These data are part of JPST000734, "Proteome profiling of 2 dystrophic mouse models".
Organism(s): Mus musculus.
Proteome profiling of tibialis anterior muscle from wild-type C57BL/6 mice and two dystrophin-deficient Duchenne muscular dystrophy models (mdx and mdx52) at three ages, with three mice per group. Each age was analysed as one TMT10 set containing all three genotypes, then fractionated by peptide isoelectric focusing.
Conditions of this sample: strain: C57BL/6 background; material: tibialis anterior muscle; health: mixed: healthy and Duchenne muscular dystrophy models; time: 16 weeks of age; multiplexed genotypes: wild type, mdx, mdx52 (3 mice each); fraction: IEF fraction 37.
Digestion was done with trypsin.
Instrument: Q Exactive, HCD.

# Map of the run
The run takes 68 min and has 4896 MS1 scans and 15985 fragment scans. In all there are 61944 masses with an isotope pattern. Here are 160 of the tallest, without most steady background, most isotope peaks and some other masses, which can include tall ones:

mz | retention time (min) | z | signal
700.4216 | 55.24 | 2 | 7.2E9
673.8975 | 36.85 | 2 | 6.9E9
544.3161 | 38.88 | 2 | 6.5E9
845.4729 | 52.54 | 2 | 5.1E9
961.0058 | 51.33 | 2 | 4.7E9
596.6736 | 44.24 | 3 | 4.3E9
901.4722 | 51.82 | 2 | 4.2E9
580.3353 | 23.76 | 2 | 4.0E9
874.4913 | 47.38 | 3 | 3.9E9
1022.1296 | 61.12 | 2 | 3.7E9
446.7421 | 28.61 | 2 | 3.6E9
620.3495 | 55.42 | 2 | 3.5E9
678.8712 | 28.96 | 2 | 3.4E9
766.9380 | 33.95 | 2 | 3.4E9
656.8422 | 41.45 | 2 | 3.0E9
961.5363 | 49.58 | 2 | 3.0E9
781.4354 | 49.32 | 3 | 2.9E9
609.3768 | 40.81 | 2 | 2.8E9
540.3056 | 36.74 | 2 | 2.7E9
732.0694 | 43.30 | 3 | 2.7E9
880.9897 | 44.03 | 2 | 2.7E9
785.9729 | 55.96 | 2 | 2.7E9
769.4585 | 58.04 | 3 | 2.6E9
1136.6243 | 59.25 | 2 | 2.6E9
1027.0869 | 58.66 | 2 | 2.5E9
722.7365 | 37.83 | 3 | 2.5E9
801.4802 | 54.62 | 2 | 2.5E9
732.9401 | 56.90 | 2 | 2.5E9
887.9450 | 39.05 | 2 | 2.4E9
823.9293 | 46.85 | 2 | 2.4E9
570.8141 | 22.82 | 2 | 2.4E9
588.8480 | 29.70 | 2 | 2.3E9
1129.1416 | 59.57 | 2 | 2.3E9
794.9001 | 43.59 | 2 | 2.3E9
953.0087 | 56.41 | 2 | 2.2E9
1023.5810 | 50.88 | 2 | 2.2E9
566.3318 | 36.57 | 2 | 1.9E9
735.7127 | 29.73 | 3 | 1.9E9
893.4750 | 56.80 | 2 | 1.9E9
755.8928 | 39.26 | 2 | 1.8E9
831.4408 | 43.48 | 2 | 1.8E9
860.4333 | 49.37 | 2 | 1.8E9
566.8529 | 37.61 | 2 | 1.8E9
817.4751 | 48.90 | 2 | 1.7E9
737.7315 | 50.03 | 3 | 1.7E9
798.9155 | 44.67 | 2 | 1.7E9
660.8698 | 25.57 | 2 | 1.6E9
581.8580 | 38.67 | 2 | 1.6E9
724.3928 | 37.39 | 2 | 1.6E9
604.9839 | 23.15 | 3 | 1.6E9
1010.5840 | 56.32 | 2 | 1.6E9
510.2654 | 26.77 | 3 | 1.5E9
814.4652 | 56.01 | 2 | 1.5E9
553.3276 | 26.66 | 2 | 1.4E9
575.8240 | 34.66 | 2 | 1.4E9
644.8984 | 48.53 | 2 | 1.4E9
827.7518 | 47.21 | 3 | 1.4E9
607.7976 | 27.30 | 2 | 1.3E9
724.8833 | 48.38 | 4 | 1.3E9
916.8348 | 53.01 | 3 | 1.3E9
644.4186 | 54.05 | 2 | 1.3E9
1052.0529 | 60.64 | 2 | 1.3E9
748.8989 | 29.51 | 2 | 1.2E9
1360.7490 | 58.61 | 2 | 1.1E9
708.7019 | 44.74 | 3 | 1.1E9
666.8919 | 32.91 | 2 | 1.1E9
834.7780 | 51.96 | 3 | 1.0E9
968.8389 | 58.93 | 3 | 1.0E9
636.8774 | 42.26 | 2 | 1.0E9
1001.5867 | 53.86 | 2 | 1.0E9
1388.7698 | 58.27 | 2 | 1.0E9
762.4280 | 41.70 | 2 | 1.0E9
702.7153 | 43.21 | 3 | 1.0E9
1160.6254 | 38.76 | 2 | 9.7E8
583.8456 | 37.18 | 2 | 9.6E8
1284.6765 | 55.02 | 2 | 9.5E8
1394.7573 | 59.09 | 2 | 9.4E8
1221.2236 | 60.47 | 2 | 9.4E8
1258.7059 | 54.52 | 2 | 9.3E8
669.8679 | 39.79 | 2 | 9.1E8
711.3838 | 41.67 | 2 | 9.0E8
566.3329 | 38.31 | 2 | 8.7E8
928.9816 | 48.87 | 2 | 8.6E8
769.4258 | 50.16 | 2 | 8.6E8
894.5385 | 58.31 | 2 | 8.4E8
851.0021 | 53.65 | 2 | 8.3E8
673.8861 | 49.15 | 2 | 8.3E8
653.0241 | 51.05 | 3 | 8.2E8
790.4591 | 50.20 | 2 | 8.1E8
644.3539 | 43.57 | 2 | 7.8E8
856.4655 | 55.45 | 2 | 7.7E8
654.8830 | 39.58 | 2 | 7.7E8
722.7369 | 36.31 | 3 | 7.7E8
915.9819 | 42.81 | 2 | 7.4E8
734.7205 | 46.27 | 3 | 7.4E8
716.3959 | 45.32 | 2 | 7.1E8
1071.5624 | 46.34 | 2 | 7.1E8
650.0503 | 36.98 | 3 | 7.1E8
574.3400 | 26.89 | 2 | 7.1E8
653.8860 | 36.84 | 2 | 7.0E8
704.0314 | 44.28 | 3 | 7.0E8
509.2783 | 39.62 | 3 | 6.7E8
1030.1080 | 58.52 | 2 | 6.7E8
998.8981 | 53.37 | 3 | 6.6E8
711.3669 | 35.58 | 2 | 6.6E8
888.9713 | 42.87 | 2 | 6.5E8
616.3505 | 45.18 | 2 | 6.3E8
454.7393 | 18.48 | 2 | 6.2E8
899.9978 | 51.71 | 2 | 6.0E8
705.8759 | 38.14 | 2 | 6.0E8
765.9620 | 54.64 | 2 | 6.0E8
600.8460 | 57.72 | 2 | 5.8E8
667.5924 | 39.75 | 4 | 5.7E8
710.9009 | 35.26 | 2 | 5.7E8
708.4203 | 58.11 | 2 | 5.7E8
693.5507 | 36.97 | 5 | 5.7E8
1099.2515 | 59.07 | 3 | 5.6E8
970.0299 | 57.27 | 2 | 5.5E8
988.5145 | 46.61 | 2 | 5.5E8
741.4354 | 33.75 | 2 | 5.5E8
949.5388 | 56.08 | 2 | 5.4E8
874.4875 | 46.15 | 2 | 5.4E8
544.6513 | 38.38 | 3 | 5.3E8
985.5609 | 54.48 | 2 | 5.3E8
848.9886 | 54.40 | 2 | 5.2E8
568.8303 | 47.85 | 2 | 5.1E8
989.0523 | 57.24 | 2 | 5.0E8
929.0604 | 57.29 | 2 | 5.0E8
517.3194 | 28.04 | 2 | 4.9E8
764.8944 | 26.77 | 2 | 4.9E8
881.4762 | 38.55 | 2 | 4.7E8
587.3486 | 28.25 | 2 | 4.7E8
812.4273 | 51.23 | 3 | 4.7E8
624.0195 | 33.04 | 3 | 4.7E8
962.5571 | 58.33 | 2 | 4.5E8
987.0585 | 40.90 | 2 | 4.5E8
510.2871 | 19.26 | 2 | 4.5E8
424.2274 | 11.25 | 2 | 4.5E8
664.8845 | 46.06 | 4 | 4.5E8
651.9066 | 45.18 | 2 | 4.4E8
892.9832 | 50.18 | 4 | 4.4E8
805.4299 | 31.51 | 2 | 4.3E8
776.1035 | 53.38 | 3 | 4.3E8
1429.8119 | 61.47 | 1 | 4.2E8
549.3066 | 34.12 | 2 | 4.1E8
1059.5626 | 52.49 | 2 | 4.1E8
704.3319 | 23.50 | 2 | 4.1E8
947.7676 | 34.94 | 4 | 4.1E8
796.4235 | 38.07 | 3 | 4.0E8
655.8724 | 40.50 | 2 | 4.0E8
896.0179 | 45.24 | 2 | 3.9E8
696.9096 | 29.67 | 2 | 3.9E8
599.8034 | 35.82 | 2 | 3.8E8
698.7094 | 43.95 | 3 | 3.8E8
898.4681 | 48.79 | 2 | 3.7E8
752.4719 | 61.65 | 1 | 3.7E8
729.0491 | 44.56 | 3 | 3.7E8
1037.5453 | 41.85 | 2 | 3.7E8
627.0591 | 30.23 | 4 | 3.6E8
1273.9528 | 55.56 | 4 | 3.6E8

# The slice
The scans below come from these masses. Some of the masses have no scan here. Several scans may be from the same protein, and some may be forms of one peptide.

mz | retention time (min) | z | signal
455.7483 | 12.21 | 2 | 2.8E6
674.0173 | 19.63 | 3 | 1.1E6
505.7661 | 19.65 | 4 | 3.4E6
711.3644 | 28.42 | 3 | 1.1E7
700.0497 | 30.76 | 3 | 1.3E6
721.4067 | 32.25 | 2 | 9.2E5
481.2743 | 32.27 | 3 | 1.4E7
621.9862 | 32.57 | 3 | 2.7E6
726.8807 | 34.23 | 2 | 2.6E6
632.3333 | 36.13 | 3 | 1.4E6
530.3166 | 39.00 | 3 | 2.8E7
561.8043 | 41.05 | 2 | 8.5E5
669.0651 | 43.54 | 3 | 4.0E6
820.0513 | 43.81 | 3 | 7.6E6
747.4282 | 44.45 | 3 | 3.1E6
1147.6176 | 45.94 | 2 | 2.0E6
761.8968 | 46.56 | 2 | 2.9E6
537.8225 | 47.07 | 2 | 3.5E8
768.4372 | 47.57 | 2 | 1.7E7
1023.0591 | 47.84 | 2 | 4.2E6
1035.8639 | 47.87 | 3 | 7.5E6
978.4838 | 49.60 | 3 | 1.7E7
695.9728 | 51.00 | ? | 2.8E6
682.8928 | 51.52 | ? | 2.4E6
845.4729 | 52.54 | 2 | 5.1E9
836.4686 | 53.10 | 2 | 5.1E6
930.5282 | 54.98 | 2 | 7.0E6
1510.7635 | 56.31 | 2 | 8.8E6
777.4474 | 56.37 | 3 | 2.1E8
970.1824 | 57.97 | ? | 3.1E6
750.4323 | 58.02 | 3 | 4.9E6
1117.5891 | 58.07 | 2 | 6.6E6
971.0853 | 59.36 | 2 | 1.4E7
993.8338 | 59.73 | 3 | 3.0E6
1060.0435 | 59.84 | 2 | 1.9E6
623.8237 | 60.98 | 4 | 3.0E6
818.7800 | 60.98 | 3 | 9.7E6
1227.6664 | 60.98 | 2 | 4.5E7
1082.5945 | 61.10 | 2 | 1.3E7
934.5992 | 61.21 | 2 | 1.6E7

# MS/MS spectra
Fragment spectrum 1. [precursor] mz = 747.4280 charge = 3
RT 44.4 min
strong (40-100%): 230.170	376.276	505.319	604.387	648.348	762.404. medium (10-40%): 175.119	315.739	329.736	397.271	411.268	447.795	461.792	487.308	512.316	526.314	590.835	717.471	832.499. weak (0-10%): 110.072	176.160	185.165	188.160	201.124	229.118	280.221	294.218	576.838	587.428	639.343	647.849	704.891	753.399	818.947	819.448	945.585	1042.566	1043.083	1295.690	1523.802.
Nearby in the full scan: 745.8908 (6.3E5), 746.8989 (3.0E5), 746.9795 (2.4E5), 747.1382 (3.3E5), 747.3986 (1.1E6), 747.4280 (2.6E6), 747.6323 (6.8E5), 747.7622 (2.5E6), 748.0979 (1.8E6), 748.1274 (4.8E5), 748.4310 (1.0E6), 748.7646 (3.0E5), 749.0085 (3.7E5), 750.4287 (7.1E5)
Candidate: (tmt)-K(tmt)AYTEEDLDLVEK(tmt), probability 0.99
Ions assigned:
internal DL-CO 201.124
internal DL 229.118
tag ion 230.170
b1^2 294.218
b2^2 329.736
y1 376.276
b3^2 411.268
b4^2 461.792
y2-H2O 487.308
y2 505.319
b5^2 526.314
b1 587.428
b6^2 590.835
y3 604.387
b7-H2O^2 639.343
b7^2 648.348
b8^2 704.891
y4 717.471
b9-H2O^2 753.399
b9^2 762.404
b10^2 818.947
b10^2 M+1 819.448
y5 832.499
y6 945.585
b7 1295.690
b9 1523.802

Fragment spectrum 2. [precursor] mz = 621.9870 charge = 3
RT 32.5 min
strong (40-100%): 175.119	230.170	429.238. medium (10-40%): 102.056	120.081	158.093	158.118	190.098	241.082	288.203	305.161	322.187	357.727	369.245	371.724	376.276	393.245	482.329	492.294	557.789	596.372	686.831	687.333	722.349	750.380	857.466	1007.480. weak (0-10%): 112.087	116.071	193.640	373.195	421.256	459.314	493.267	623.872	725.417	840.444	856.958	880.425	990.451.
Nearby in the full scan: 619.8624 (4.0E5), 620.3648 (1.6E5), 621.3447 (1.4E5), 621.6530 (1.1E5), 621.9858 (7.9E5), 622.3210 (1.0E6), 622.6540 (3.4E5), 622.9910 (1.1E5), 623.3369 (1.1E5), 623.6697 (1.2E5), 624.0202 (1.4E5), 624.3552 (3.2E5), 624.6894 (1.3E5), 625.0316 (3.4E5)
Candidate: (tmt)-RINEDQEEEAVFR, probability 0.99
Ions assigned:
Imm-E 102.056
Imm-R-NH3 112.087
Imm-F 120.081
y1-NH3 158.093
y1 175.119
b1^2 193.640
tag ion 230.170
y2-NH3 305.161
y2 322.187
b4^2 371.724
y3 421.256
b5^2 429.238
b2-NH3 482.329
y4 492.294
b6^2 493.267
b7^2 557.789
b3-NH3 596.372
b9^2 686.831
b9^2 M+1 687.333
b10^2 722.349
b4-NH3 725.417
y6 750.380
b5-NH3 840.444
b5 857.466
y8-NH3 990.451
y8 1007.480

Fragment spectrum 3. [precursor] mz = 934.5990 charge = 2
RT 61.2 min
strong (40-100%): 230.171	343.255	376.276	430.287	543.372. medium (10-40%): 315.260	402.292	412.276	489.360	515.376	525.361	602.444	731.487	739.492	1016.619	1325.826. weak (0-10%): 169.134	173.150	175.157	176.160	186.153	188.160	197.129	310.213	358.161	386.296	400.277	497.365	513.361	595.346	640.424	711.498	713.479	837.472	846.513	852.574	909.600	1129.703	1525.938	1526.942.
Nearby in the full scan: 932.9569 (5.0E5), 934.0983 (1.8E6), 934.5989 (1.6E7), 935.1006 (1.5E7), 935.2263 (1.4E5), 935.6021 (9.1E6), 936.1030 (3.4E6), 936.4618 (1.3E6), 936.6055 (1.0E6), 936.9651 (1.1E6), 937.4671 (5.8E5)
Candidate: (tmt)-ISLPVIGLDELLK(tmt), probability 0.99
Ions assigned:
internal PV-CO 169.134
internal PV 197.129
tag ion 230.171
internal LPV 310.213
a1 315.260
b1 343.255
internal LDE 358.161
y1 376.276
a2 402.292
b2-H2O 412.276
b2 430.287
y2 489.360
a3 515.376
b3-H2O 525.361
b3 543.372
internal PVIGLD 595.346
y3 602.444
b4 640.424
a5 711.498
y4-H2O 713.479
y4 731.487
b5 739.492
y5 846.513
b6 852.574
b7 909.600
y7 1016.619
y8 1129.703
y10 1325.826
y12 1525.938
y12 M+1 1526.942

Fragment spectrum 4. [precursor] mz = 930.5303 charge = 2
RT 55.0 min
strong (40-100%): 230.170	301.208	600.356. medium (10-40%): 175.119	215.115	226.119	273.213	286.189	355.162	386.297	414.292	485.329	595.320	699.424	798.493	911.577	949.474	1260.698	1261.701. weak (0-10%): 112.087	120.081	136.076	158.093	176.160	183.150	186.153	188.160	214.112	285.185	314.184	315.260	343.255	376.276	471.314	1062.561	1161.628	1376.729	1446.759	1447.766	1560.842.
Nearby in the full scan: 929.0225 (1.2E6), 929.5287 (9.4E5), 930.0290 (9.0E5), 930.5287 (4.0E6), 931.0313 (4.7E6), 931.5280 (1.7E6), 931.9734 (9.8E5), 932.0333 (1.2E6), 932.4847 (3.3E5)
Candidate: (tmt)-ALADVVIPQEYGISR, probability 0.99
Ions assigned:
Imm-R-NH3 112.087
Imm-Y 136.076
y1-NH3 158.093
y1 175.119
internal PQ 226.119
tag ion 230.170
a1 273.213
b1 301.208
internal PQE 355.162
a2 386.297
b2 414.292
b3 485.329
y5 595.320
b4 600.356
b5 699.424
b6 798.493
b7 911.577
y8 949.474
y9 1062.561
y10 1161.628
y11 1260.698
y11 M+1 1261.701
y13 1446.759
y13 M+1 1447.766

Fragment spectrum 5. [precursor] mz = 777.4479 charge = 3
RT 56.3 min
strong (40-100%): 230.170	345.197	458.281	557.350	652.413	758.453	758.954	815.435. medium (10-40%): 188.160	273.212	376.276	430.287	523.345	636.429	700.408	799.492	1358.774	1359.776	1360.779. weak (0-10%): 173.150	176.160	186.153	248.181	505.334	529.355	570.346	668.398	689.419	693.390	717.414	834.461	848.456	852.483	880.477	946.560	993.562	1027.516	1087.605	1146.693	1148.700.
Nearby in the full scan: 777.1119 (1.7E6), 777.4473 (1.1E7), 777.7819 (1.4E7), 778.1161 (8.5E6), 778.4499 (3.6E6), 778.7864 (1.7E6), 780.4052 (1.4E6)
Candidate: (tmt)-DIVE(me)DPDK(tmt)FYIFK(tmt), probability 0.90
Ions assigned:
tag ion 230.170
b1 345.197
y1 376.276
a2 430.287
b2 458.281
y2-H2O 505.334
y2 523.345
a3 529.355
b3 557.350
internal PDK(tmt) 570.346
y3 636.429
y6^2 652.413
internal K(tmt)FY 668.398
b4 700.408
internal PDK(tmt)F 717.414
y8^2 758.453
y8^2 M+1 758.954
y4 799.492
b5 815.435
internal PDK(tmt)FY 880.477
y5 946.560
y12^2 993.562
b7 1027.516

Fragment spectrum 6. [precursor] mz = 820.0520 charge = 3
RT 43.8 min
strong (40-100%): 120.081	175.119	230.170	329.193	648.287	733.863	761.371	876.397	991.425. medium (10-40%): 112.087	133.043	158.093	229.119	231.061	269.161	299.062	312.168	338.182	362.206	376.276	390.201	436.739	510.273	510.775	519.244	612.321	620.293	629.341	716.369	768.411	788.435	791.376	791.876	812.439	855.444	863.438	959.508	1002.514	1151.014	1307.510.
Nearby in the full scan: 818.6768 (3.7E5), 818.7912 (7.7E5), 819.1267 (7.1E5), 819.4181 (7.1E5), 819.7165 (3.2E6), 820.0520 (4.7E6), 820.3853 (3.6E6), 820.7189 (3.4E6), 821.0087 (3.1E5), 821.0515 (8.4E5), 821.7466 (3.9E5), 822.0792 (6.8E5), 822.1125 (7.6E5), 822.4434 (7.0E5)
Candidate: (tmt)-C(cam)EELDDC(cam)SSIFSGVGSRPGR at M+1, probability 0.99
Ions assigned:
Imm-R-NH3 112.087
Imm-F 120.081
Imm-C(cam) 133.043
y1-NH3 158.093
y1 175.119
internal LD 229.119
tag ion 230.170
internal DD 231.061
y3-NH3 312.168
y3 329.193
a1 362.206
b1 390.201
y9^2 436.739
y10^2 510.273
y10^2 M+1 510.775
b2 519.244
y6-NH3 612.321
a3 620.293
b3 648.287
y14^2 733.863
b4 761.371
y8-NH3 768.411
y15^2 791.376
y15^2 M+1 791.876
y9-NH3 855.444
b5 876.397
b6 991.425
y10-NH3 1002.514
b9-H2O 1307.510

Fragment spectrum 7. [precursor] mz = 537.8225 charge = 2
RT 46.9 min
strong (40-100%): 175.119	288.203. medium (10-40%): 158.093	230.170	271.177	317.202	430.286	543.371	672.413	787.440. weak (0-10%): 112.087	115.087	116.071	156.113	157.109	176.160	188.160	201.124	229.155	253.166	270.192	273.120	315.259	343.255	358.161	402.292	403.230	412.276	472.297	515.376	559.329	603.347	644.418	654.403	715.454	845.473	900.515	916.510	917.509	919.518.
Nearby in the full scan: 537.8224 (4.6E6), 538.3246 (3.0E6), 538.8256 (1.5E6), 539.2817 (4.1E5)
Candidate: none found

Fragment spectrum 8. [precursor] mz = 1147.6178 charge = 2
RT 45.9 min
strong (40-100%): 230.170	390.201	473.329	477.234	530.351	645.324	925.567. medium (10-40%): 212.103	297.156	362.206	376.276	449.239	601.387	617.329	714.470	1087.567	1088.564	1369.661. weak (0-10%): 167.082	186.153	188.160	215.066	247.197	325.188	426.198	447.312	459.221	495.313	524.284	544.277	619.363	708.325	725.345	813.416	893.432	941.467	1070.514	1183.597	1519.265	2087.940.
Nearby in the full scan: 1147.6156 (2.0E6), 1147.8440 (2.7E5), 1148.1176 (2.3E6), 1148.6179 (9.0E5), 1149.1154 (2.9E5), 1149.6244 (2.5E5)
Candidate: (tmt)-C(cam)SPAPAQELADPNLAGPK(tmt), probability 0.99
Ions assigned:
internal PN 212.103
tag ion 230.170
internal PAQ 297.156
internal PNL 325.188
a1 362.206
y1 376.276
b1 390.201
internal PAQE 426.198
a2 449.239
b2-H2O 459.221
y2 473.329
b2 477.234
y3 530.351
y4 601.387
a4 617.329
b4 645.324
y5 714.470
b6 813.416
y7 925.567
b7 941.467
b8 1070.514
b9 1183.597
b11 1369.661

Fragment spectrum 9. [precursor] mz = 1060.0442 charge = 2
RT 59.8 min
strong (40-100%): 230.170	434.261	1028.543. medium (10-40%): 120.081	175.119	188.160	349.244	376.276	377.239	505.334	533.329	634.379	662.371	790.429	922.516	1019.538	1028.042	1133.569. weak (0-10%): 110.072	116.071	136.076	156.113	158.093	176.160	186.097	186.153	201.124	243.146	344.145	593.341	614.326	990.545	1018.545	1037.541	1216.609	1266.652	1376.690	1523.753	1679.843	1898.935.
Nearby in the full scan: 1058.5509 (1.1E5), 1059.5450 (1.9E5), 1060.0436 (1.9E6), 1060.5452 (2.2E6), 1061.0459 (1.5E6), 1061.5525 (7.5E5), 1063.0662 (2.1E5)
Candidate: unknown

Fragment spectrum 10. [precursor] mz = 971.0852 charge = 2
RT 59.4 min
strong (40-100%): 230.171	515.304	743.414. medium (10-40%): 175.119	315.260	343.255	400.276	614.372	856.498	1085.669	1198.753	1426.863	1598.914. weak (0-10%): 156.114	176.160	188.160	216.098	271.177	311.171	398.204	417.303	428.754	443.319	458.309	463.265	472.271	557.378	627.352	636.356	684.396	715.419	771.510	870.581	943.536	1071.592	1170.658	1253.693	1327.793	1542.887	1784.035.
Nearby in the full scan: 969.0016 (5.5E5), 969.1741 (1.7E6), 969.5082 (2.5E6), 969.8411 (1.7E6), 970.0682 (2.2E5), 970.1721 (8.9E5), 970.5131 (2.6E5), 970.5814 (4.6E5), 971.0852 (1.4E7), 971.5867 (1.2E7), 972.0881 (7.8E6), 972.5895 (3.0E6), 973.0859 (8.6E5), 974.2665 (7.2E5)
Candidate: (tmt)-IGDVEISQVTIVGIIR, probability 0.99
Ions assigned:
y1 175.119
internal SQ 216.098
tag ion 230.171
y2-NH3 271.177
a1 315.260
b1 343.255
b2 400.276
y4 458.309
b3 515.304
y5 557.378
b4 614.372
a5 715.419
b5 743.414
y7 771.510
b6 856.498
y8 870.581
b7 943.536
b8 1071.592
y10 1085.669
b9 1170.658
y11 1198.753
b10-H2O 1253.693
y12 1327.793
y13 1426.863
y15 1598.914

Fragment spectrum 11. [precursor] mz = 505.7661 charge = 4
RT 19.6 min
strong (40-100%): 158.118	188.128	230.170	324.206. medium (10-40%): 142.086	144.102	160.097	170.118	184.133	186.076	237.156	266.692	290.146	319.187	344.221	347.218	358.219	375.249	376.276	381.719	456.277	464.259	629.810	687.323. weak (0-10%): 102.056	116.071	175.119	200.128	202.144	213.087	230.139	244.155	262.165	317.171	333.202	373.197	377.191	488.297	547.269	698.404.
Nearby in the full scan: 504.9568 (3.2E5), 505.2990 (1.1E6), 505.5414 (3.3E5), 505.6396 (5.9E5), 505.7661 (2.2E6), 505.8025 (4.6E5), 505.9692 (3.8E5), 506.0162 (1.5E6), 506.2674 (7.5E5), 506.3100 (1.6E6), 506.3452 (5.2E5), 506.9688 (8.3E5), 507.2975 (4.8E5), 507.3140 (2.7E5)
Candidate: (tmt)-SRLEPDSEDDDRK(tmt), probability 0.99
Ions assigned:
Imm-E 102.056
tag ion 230.170
b2^2 237.156
y2^2 266.692
y3^2 324.206
b4^2 358.219
y1 376.276
y4^2 381.719
b2-NH3 456.277
b6^2 464.259
y7^2 547.269
b9^2 629.810
b10^2 687.323
b4-NH3 698.404

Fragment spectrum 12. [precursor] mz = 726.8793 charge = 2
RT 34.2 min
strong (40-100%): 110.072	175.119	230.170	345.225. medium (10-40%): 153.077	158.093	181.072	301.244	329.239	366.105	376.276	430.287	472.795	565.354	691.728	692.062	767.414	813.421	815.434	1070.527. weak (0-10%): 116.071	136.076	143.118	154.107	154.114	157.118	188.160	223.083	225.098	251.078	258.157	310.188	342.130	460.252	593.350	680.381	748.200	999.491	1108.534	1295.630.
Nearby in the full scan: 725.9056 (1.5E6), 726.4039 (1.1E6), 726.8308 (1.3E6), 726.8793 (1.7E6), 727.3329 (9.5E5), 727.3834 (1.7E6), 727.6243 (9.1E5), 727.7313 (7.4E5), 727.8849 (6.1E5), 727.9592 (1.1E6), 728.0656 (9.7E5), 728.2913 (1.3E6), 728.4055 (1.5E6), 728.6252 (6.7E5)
Candidate: (tmt)-VTYSSPEDGIR, probability 0.99
Ions assigned:
Imm-Y 136.076
y1-NH3 158.093
y1 175.119
tag ion 230.170
a1 301.244
b1 329.239
internal PED 342.130
y3 345.225
b2 430.287
y4 460.252
a3 565.354
b3 593.350
b4 680.381
b5 767.414
b8 1108.534

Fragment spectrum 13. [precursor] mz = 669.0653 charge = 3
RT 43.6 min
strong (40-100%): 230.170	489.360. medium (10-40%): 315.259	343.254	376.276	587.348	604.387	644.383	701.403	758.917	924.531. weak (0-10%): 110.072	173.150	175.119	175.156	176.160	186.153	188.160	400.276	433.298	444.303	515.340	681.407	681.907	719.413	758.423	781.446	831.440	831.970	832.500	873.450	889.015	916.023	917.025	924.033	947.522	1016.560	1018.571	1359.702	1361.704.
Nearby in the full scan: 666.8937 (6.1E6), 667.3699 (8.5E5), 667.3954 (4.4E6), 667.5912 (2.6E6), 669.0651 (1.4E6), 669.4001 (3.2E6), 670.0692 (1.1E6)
Candidate: (tmt)-LTAEGK(tmt)DIDDLK(tmt), probability 0.99
Ions assigned:
tag ion 230.170
a1 315.259
b1 343.254
y1 376.276
b2 444.303
y2 489.360
b3 515.340
b7^2 587.348
y3 604.387
b4 644.383
y8^2 681.407
y8^2 M+1 681.907
b5 701.403
y4 719.413
b10^2 758.917
y10^2 781.446
y11^2 831.970
y5 832.500
y6 947.522

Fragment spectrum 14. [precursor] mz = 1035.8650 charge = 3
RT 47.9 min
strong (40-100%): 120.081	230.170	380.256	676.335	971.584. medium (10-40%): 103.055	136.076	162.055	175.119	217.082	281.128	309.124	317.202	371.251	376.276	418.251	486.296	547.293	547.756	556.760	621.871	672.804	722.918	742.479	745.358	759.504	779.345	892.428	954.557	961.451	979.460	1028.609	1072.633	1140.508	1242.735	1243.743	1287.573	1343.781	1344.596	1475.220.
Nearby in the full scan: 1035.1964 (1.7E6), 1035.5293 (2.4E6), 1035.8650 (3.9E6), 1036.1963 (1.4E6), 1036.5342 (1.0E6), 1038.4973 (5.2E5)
Candidate: (tmt)-STEECLSYFGVSETTGLTPDQVK(tmt)R, probability 0.99
Ions assigned:
Imm-F 120.081
Imm-Y 136.076
y1 175.119
internal SE 217.082
tag ion 230.170
b1 317.202
y4^2 380.256
b2 418.251
y6^2 486.296
b3 547.293
y9^2 621.871
b4 676.335
y11^2 722.918
y4-NH3 742.479
y4 759.504
b5 779.345
b6 892.428
y6-NH3 954.557
b7-H2O 961.451
y6 971.584
b7 979.460
y7 1072.633
y9 1242.735
y9 M+1 1243.743
y10 1343.781

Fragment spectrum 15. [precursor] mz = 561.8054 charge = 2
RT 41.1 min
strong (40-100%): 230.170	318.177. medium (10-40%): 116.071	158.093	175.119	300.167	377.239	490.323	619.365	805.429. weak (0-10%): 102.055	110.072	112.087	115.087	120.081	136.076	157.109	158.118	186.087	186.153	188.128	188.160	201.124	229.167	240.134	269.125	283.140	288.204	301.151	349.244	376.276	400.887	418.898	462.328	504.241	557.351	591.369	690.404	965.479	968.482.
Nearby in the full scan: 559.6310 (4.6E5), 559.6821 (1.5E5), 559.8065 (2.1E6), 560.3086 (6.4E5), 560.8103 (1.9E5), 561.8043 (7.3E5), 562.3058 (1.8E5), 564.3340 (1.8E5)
Candidate: (tmt)-FLEADE(me)R, probability 0.90
Ions assigned:
Imm-E 102.055
Imm-R-NH3 112.087
Imm-F 120.081
y1-H2O 157.109
y1-NH3 158.093
y1 175.119
tag ion 230.170
y2-H2O 300.167
y2-NH3 301.151
y2 318.177
a1 349.244
b1 377.239
a2 462.328
b2 490.323
y4 504.241
a3 591.369
b3 619.365
b4 690.404
b5 805.429

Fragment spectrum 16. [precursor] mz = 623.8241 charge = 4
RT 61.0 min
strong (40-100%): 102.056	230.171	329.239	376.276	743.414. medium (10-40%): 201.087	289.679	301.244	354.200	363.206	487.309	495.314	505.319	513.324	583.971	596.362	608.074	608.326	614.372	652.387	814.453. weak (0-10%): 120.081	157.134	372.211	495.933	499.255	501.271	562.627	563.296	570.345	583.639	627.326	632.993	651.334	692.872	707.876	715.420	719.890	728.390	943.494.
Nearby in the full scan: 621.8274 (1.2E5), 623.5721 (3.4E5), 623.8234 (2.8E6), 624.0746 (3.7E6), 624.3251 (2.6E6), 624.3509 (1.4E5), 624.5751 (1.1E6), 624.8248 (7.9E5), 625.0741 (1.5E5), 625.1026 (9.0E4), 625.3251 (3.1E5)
Candidate: no reliable match

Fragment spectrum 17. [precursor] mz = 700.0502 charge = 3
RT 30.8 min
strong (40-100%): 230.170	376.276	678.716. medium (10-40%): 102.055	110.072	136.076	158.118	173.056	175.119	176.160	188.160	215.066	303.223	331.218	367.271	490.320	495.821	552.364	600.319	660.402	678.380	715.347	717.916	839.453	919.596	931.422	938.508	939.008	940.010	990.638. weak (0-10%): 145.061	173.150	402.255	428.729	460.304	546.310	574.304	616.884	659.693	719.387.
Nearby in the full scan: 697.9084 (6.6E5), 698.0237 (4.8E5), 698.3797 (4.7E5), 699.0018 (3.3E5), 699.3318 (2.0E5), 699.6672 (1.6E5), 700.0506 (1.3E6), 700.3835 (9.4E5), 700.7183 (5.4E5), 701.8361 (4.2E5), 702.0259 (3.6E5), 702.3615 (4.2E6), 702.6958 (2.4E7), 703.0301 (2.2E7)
Candidate: (tmt)-TAM(ox)DN(deam)SEIAGEK(tmt)K(tmt), probability 0.98
Ions assigned:
Imm-E 102.055
tag ion 230.170
a1 303.223
b1 331.218
y2^2 367.271
y1 376.276
b2 402.255
y4^2 460.304
y5^2 495.821
y6^2 552.364
b4-CH4SO 600.319
y7^2 616.884
y8^2 660.402
precursor-CH4SO^3 678.716
b5-CH4SO 715.347
y9^2 717.916
y4 919.596
b7-CH4SO 931.422
y5 990.638

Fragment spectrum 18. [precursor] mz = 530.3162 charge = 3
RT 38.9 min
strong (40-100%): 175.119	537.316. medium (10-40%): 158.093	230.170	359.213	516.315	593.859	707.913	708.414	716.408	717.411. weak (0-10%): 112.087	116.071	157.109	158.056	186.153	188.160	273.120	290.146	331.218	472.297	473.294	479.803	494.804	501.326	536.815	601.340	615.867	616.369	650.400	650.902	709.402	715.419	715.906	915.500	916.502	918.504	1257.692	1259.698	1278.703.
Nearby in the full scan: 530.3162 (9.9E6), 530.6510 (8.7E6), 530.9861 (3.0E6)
Candidate: (tmt)-ELEK(tmt)DLIDR, probability 0.99
Ions assigned:
Imm-R-NH3 112.087
y1-H2O 157.109
y1-NH3 158.093
y1 175.119
tag ion 230.170
y2-NH3 273.120
y2 290.146
a1 331.218
b1 359.213
b2 472.297
internal K(tmt)D 473.294
b4^2 479.803
y6^2 494.804
y4 516.315
b5^2 537.316
b6^2 593.859
b3 601.340
y8^2 615.867
y8^2 M+1 616.369
b7^2 650.400
b7^2 M+1 650.902
b8^2 707.913
b8^2 M+1 708.414
internal LEK(tmt)D 715.419

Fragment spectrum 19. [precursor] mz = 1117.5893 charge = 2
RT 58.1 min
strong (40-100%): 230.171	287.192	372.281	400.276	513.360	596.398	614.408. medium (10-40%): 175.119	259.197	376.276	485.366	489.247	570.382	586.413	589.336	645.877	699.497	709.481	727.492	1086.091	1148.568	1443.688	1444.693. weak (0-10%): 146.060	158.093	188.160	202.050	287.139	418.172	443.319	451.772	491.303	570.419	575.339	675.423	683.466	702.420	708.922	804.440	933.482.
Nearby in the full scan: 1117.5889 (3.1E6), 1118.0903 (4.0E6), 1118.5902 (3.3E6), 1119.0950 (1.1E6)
Candidate: (tmt)-GLLTIPM(ox)DNTEVAQW(diox)LR, probability 0.85
Ions assigned:
y1-NH3 158.093
y1 175.119
tag ion 230.171
a1 259.197
b1 287.192
a2 372.281
b2 400.276
internal AQW(diox) 418.172
a3 485.366
y3-NH3 489.247
b3 513.360
a4 586.413
b4-H2O 596.398
b4 614.408
a5 699.497
b5-H2O 709.481
b5 727.492
y6 804.440
y7 933.482
y9 1148.568
y12-CH4SO 1443.688
y12-CH4SO M+1 1444.693

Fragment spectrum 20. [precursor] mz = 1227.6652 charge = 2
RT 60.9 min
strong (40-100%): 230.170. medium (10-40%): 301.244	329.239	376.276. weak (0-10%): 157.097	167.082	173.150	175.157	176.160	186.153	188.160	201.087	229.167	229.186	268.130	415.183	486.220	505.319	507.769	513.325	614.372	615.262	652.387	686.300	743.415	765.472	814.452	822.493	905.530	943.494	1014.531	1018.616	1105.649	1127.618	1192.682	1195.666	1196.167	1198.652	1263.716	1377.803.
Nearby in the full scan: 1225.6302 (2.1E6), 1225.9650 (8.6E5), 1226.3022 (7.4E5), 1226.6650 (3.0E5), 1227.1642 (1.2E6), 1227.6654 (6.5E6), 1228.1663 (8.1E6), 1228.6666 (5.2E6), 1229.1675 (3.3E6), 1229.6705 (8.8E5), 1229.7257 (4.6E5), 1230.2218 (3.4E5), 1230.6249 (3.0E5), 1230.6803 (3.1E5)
Candidate: (tmt)-VPSTEAEALASSLM(ox)GLFEK(tmt), probability 0.99
Ions assigned:
internal EA 201.087
tag ion 230.170
a1 301.244
b1 329.239
y1 376.276
internal PSTE 415.183
internal PSTEA 486.220
y2 505.319
b3 513.325
b4 614.372
internal PSTEAE 615.262
y3 652.387
b5 743.415
y4 765.472
b6 814.452
y5 822.493
y6-CH4SO 905.530
b7 943.494
b8 1014.531
y7-CH4SO 1018.616
y8-CH4SO 1105.649
b9 1127.618
y9-CH4SO 1192.682
precursor-CH4SO^2 1195.666
precursor-CH4SO^2 M+1 1196.167
b10 1198.652
y10-CH4SO 1263.716

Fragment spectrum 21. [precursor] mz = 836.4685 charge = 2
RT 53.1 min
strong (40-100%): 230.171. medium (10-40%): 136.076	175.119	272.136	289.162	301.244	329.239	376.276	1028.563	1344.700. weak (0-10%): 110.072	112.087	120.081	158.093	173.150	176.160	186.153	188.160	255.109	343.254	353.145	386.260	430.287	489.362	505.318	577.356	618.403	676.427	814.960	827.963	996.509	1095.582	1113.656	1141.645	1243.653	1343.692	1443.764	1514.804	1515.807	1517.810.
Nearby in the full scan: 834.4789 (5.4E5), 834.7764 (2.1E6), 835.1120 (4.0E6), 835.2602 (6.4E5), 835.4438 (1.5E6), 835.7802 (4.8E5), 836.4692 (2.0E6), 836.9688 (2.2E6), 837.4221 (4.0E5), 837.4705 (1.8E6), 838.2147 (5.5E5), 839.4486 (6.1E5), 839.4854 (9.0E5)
Candidate: (tmt)-VTFVD(-h2o)TPGIIENR, probability 0.70 / (tmt)-VTFVDT(-h2o)PGIIENR, probability 0.15
Ions assigned (first sequence):
Imm-R-NH3 112.087
Imm-F 120.081
y1-NH3 158.093
y1 175.119
tag ion 230.171
y2-NH3 272.136
y2 289.162
a1 301.244
b1 329.239
internal D(-h2o)TPG 353.145
b2 430.287
b3 577.356
b4 676.427
precursor-NH3^2 827.963
y9 996.509
b8 1028.563
y10 1095.582
a9 1113.656
b9 1141.645
y12 1343.692
y12 M+1 1344.700

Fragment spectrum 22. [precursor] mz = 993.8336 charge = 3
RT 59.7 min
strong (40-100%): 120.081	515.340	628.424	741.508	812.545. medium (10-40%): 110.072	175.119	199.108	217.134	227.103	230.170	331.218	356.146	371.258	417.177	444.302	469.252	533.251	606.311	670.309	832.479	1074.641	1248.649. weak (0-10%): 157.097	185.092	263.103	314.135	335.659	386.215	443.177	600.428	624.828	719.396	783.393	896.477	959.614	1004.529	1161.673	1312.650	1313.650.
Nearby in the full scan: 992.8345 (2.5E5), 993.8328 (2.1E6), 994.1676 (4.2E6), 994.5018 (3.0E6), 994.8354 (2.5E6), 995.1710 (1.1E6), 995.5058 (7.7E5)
Candidate: (tmt)-TLALLAFDSPEESPFGDLLHM(ox)M(ox)QR, probability 0.90
Ions assigned:
Imm-H 110.072
Imm-F 120.081
internal SP-CO 157.097
y1 175.119
internal SP 185.092
internal PE-CO 199.108
internal PE 227.103
tag ion 230.170
internal FD 263.103
internal SPE 314.135
b1 331.218
internal PEE 356.146
y3-CH4SO 386.215
internal PFGD 417.177
internal SPEE 443.177
b2 444.302
b3 515.340
y4-CH4SO 533.251
a4 600.428
b4 628.424
y5-CH4SO 670.309
b5 741.508
y6-CH4SO 783.393
b6 812.545
y7-CH4SO 896.477
b7 959.614
b8 1074.641
b9 1161.673
y11-CH4SO 1312.650
y11-CH4SO M+1 1313.650

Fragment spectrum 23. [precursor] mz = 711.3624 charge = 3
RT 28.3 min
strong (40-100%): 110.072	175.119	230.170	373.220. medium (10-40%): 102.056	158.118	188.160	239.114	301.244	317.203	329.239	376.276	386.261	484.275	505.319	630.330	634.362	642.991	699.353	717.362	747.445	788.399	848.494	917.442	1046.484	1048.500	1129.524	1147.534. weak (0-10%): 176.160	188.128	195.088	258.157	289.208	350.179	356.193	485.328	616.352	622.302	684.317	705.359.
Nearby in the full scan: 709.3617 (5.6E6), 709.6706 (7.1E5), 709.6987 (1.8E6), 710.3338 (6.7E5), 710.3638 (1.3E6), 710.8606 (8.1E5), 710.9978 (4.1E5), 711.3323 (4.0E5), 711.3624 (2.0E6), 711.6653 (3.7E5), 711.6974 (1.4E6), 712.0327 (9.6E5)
Candidate: (tmt)-SPSESAEETHTLEEK(tmt), probability 0.99
Ions assigned:
Imm-E 102.056
Imm-H 110.072
tag ion 230.170
internal TH 239.114
a1 289.208
b1 317.203
y1 376.276
a2 386.261
y6-H2O^2 484.275
y2 505.319
y3-H2O 616.352
b4 630.330
y3 634.362
b11-H2O^2 684.317
b5-H2O 699.353
precursor-H2O^3 705.359
b5 717.362
y4 747.445
b6 788.399
y5 848.494
b7 917.442
b8 1046.484
b9-H2O 1129.524
b9 1147.534

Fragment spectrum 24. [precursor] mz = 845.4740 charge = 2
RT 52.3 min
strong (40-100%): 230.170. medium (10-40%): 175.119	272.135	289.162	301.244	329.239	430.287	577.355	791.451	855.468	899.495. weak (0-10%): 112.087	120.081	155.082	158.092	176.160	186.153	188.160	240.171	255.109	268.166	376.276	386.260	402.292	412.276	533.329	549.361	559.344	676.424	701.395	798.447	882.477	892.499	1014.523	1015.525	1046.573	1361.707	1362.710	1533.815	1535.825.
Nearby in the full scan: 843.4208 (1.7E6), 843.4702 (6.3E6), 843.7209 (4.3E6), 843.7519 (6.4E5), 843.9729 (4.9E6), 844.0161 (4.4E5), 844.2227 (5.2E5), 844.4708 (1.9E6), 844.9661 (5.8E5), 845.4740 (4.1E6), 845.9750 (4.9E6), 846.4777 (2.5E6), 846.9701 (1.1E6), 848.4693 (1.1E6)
Candidate: (tmt)-VTFVDTPGIIENR, probability 0.99
Ions assigned:
Imm-R-NH3 112.087
Imm-F 120.081
internal PG 155.082
y1-NH3 158.092
y1 175.119
tag ion 230.170
internal PGI 268.166
y2-NH3 272.135
y2 289.162
a1 301.244
b1 329.239
a2 402.292
b2-H2O 412.276
b2 430.287
a3 549.361
b3-H2O 559.344
b3 577.355
b4 676.424
y6 701.395
b5 791.451
y7 798.447
y8-NH3 882.477
b6 892.499
y8 899.495
y9 1014.523
y9 M+1 1015.525
b8 1046.573
y12 1361.707
y12 M+1 1362.710

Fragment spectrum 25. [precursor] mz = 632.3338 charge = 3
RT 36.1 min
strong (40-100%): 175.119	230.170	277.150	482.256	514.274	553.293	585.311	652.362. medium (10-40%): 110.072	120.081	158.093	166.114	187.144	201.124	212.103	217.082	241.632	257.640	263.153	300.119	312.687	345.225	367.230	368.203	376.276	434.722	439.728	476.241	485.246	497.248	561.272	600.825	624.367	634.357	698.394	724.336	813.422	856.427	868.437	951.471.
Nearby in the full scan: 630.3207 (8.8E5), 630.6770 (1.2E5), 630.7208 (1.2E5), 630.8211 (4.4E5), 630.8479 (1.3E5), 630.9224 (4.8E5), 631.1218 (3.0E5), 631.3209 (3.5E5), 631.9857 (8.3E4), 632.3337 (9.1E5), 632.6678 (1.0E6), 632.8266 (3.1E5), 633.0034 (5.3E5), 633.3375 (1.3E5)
Candidate: (tmt)-HDAVTDTIDIAPNQR, probability 0.99
Ions assigned:
Imm-H 110.072
y1-NH3 158.093
y1 175.119
internal VT 201.124
internal PN 212.103
internal TD 217.082
tag ion 230.170
b2^2 241.632
y4^2 257.640
b3^2 277.150
b1 367.230
b5-H2O^2 368.203
b6^2 434.722
b7-H2O^2 476.241
b2 482.256
b7^2 485.246
y4-NH3 497.248
y4 514.274
b3 553.293
y5 585.311
a4 624.367
b4-H2O 634.357
b4 652.362
y6 698.394
y7 813.422
b6 868.437
b7-H2O 951.471

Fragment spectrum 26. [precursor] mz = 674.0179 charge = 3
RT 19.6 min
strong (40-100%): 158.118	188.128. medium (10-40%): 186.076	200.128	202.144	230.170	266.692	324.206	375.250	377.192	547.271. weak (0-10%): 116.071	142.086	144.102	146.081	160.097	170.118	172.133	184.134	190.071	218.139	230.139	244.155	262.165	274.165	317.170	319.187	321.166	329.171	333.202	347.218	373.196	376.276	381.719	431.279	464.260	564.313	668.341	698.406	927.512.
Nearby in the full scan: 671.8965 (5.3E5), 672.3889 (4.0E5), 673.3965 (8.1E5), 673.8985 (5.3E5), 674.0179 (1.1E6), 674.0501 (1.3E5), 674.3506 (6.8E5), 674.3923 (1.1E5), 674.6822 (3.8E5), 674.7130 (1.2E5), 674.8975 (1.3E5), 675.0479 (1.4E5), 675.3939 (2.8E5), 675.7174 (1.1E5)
Same neutral mass as scan 11, at another charge and at about the same time. Shared peaks include scan 11's b6^2, y1, y2^2, y3^2, y4^2 and y7^2.
Candidate: (tmt)-SRLEPDSEDDDRK(tmt), probability 0.90
Ions assigned:
tag ion 230.170
y2^2 266.692
y3^2 324.206
y1 376.276
y4^2 381.719
b6^2 464.260
y7^2 547.271
precursor-NH3^3 668.341
b4-NH3 698.406
b6 927.512

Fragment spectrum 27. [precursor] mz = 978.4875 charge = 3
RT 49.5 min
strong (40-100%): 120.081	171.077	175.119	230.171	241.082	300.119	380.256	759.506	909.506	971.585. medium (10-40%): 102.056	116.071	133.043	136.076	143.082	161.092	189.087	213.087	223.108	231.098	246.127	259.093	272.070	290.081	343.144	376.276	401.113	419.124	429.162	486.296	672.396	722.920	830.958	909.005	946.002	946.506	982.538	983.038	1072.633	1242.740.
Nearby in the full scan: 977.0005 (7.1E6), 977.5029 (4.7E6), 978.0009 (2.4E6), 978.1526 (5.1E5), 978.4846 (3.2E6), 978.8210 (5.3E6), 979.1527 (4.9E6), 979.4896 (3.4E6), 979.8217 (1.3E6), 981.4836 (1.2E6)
Compared with scan 14, this peptide measures about 172.13 Da lighter. The peaks in common include that scan's y1, y4, y4^2, y6, y6^2, y7, y9 and y11^2.
Candidate: STEEC(cam)LSYFGVSETTGLTPDQVK(tmt)R, probability 0.90
Ions assigned:
Imm-E 102.056
Imm-F 120.081
Imm-C(cam) 133.043
Imm-Y 136.076
a2 161.092
b2-H2O 171.077
y1 175.119
b2 189.087
internal PD 213.087
tag ion 230.171
internal TE 231.098
internal EE-H2O 241.082
internal EE 259.093
internal EC(cam)-H2O 272.070
internal EC(cam) 290.081
b3-H2O 300.119
y4^2 380.256
internal EEC(cam)-H2O 401.113
internal EEC(cam) 419.124
b4-H2O 429.162
y6^2 486.296
y10^2 672.396
y11^2 722.920
y4 759.506
y13^2 830.958
y15^2 909.005
y15^2 M+1 909.506
y6 971.585
y16^2 982.538
y16^2 M+1 983.038
y7 1072.633
y9 1242.740

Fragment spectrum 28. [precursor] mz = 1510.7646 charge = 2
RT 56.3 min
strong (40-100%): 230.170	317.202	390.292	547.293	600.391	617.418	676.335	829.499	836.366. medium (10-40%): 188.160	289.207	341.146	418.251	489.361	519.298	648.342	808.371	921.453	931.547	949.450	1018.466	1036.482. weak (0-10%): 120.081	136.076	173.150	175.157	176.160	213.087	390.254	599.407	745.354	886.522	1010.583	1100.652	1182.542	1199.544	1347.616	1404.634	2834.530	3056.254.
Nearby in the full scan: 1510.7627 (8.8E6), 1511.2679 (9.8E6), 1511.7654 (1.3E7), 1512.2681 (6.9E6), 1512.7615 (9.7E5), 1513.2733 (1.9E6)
Candidate: unknown

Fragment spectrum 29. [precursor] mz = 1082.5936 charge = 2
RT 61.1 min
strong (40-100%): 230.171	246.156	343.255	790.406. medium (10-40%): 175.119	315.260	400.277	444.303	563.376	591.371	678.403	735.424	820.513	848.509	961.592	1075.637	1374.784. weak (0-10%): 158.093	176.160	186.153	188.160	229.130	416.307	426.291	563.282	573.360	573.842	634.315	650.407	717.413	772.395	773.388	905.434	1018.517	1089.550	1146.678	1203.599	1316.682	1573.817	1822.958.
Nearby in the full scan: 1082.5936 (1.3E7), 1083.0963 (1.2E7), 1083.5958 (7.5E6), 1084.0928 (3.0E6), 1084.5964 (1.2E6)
Candidate: (tmt)-LTFSGLLNALDGVASTEAR, probability 0.99
Ions assigned:
y1-NH3 158.093
y1 175.119
y2-NH3 229.130
tag ion 230.171
y2 246.156
a1 315.260
b1 343.255
a2 416.307
b2-H2O 426.291
b2 444.303
y5 563.282
a3 563.376
b3-H2O 573.360
b3 591.371
y6 634.315
a4 650.407
b4 678.403
b5-H2O 717.413
b5 735.424
y8-H2O 772.395
y8 790.406
a6 820.513
b6 848.509
y9 905.434
b7 961.592
y10 1018.517
b8 1075.637
y11 1089.550
b9 1146.678
y12 1203.599
y13 1316.682
b11 1374.784
y16 1573.817

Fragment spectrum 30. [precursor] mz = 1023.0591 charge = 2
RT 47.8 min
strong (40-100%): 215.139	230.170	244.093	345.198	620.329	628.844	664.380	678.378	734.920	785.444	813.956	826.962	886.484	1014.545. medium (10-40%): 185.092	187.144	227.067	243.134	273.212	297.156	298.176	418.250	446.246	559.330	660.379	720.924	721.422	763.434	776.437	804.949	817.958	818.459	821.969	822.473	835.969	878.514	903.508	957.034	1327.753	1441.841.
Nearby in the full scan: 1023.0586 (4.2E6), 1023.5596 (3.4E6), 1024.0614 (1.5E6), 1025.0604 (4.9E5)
Candidate: (tmt)-DTLTSRPAQGVITTLEN, probability 0.99
Ions assigned:
internal TL-CO 187.144
internal TL 215.139
tag ion 230.170
internal LE 243.134
y2-H2O 244.093
internal PAQ 297.156
b1 345.198
a2 418.250
b2 446.246
b3 559.330
b10-NH3^2 620.329
b10^2 628.844
b4 660.379
b11^2 678.378
b12^2 734.920
b13-H2O^2 776.437
b13^2 785.444
b14-H2O^2 826.962
b14^2 835.969
b6-NH3 886.484
b6 903.508
b16^2 957.034
precursor-NH3^2 1014.545

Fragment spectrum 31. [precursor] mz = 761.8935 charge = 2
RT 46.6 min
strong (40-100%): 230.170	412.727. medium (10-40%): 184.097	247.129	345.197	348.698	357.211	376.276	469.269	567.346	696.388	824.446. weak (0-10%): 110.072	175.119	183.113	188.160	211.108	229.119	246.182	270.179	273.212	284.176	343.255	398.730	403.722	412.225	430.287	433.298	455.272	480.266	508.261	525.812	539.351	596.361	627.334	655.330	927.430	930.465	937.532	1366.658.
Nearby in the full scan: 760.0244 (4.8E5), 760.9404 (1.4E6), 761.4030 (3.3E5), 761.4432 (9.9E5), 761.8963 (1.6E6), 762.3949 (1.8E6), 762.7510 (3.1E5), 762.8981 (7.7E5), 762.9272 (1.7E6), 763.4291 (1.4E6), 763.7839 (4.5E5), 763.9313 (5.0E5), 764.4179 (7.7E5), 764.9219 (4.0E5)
Candidate: (tmt)-DYFE(me)EYGK(tmt), probability 0.20 / (tmt)-DYFEE(me)YGK(tmt), probability 0.20
Ions assigned (first sequence):
tag ion 230.170
b1 345.197
y1 376.276
y2 433.298
a2 480.266
b2 508.261
y3 596.361
a3 627.334
b3 655.330
b5 927.430

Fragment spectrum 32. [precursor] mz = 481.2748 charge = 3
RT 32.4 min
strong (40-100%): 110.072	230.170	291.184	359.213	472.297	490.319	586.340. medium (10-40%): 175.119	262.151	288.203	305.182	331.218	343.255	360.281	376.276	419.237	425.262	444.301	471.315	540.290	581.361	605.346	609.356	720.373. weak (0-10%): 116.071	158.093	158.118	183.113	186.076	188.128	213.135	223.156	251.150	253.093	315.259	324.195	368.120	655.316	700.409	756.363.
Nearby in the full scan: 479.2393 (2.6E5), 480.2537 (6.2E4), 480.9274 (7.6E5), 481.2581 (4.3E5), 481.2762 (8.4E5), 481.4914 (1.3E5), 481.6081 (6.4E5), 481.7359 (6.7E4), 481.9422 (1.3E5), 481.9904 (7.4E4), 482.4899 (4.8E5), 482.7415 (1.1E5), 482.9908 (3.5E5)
Candidate: (tmt)-ELHLDN(deam)NK(tmt), probability 0.99
Ions assigned:
Imm-H 110.072
internal LH-CO 223.156
tag ion 230.170
internal LH 251.150
b3^2 305.182
a1 331.218
b1 359.213
y1 376.276
b5^2 419.237
a2 444.301
b2 472.297
y2 490.319
a3 581.361
y3 605.346
b3 609.356
y4 720.373

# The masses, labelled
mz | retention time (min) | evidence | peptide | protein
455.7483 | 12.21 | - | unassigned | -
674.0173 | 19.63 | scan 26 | (tmt)-SRLEPDSEDDDRK(tmt) | Myo18a
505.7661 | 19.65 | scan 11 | (tmt)-SRLEPDSEDDDRK(tmt) | Myo18a
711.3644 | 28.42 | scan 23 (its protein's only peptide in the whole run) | (tmt)-SPSESAEETHTLEEK(tmt) | Ranbp3 (rests on one peptide)
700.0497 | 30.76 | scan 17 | (tmt)-TAM(ox)DN(deam)SEIAGEK(tmt)K(tmt) | Immt
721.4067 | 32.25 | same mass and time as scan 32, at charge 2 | (tmt)-ELHLDN(deam)NK(tmt) | Dcn (or a close relative)
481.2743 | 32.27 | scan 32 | (tmt)-ELHLDN(deam)NK(tmt) | Dcn (or a close relative)
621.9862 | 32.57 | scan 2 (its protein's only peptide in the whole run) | (tmt)-RINEDQEEEAVFR | Engase (rests on one peptide)
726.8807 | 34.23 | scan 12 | (tmt)-VTYSSPEDGIR | Fn1
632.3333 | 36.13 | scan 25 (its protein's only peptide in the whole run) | (tmt)-HDAVTDTIDIAPNQR | Acvr1b (rests on one peptide)
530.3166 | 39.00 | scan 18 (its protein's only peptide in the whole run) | (tmt)-ELEK(tmt)DLIDR | Pc (rests on one peptide)
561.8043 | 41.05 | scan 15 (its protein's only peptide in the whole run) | (tmt)-FLEADE(me)R | Rabggta (rests on one peptide)
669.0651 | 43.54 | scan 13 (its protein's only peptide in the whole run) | (tmt)-LTAEGK(tmt)DIDDLK(tmt) | Lsmem1 (rests on one peptide)
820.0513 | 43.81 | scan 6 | (tmt)-C(cam)EELDDC(cam)SSIFSGVGSRPGR at M+1 | Myo18a
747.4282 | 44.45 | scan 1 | (tmt)-K(tmt)AYTEEDLDLVEK(tmt) | Mthfd1
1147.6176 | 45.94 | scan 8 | (tmt)-C(cam)SPAPAQELADPNLAGPK(tmt) | Myo18a
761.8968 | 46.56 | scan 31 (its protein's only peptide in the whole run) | (tmt)-DYFE(me)EYGK(tmt) (only a guess) | Hnrnpa2b1, if the peptide is right (rests on one peptide)
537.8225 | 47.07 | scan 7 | unassigned | -
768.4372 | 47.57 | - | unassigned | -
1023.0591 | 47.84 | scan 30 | (tmt)-DTLTSRPAQGVITTLEN | Fn1
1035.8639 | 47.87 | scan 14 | (tmt)-STEECLSYFGVSETTGLTPDQVK(tmt)R | Atp2a1
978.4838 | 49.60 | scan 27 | STEEC(cam)LSYFGVSETTGLTPDQVK(tmt)R | Atp2a1
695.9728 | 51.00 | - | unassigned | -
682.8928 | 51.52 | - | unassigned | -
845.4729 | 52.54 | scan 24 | (tmt)-VTFVDTPGIIENR | Srl
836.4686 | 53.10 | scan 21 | (tmt)-VTFVD(-h2o)TPGIIENR (site uncertain) | Srl
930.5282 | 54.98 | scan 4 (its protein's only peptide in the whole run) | (tmt)-ALADVVIPQEYGISR | Ppip5k1 (rests on one peptide)
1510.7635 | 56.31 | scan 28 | unassigned | -
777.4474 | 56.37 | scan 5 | (tmt)-DIVE(me)DPDK(tmt)FYIFK(tmt) | Srl
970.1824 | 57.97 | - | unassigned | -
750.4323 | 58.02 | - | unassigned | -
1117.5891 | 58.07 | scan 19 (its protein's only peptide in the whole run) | (tmt)-GLLTIPM(ox)DNTEVAQW(diox)LR | Gbf1 (rests on one peptide)
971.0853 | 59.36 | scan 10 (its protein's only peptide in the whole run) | (tmt)-IGDVEISQVTIVGIIR | Rpa2 (rests on one peptide)
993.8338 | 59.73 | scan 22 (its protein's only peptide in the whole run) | (tmt)-TLALLAFDSPEESPFGDLLHM(ox)M(ox)QR | Gid8 (rests on one peptide)
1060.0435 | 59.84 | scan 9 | unassigned | -
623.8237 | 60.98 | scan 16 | unassigned | -
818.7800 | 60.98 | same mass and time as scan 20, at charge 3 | (tmt)-VPSTEAEALASSLM(ox)GLFEK(tmt) | Gdi2
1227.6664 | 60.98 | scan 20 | (tmt)-VPSTEAEALASSLM(ox)GLFEK(tmt) | Gdi2
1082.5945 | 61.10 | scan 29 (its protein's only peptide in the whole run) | (tmt)-LTFSGLLNALDGVASTEAR | Bcs1l (rests on one peptide)
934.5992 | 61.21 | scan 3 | (tmt)-ISLPVIGLDELLK(tmt) | Atp2a1

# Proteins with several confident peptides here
- Scans 3, 14 and 27: 2 peptides of Sarcoplasmic/endoplasmic reticulum calcium ATPase 1 (Atp2a1, Q8R429). These scans cover residues 8-31 and 973-985 of its 994 residues.
- Scans 5, 21 and 24: 2 peptides of Sarcalumenin (Srl, Q7TQ48). These scans cover residues 185-197 and 369-381 of its 472 residues.
- Scans 6, 8, 11 and 26: 3 peptides of Unconventional myosin-XVIIIa (Myo18a, A0A4Y5WWJ7). These scans cover residues 234-251, 2053-2072 and 2242-2254 of its 2409 residues.
- Scans 12 and 30: 2 peptides of Fibronectin (Fn1, P11276). These scans cover residues 1754-1764 and 1887-1903 of its 2477 residues.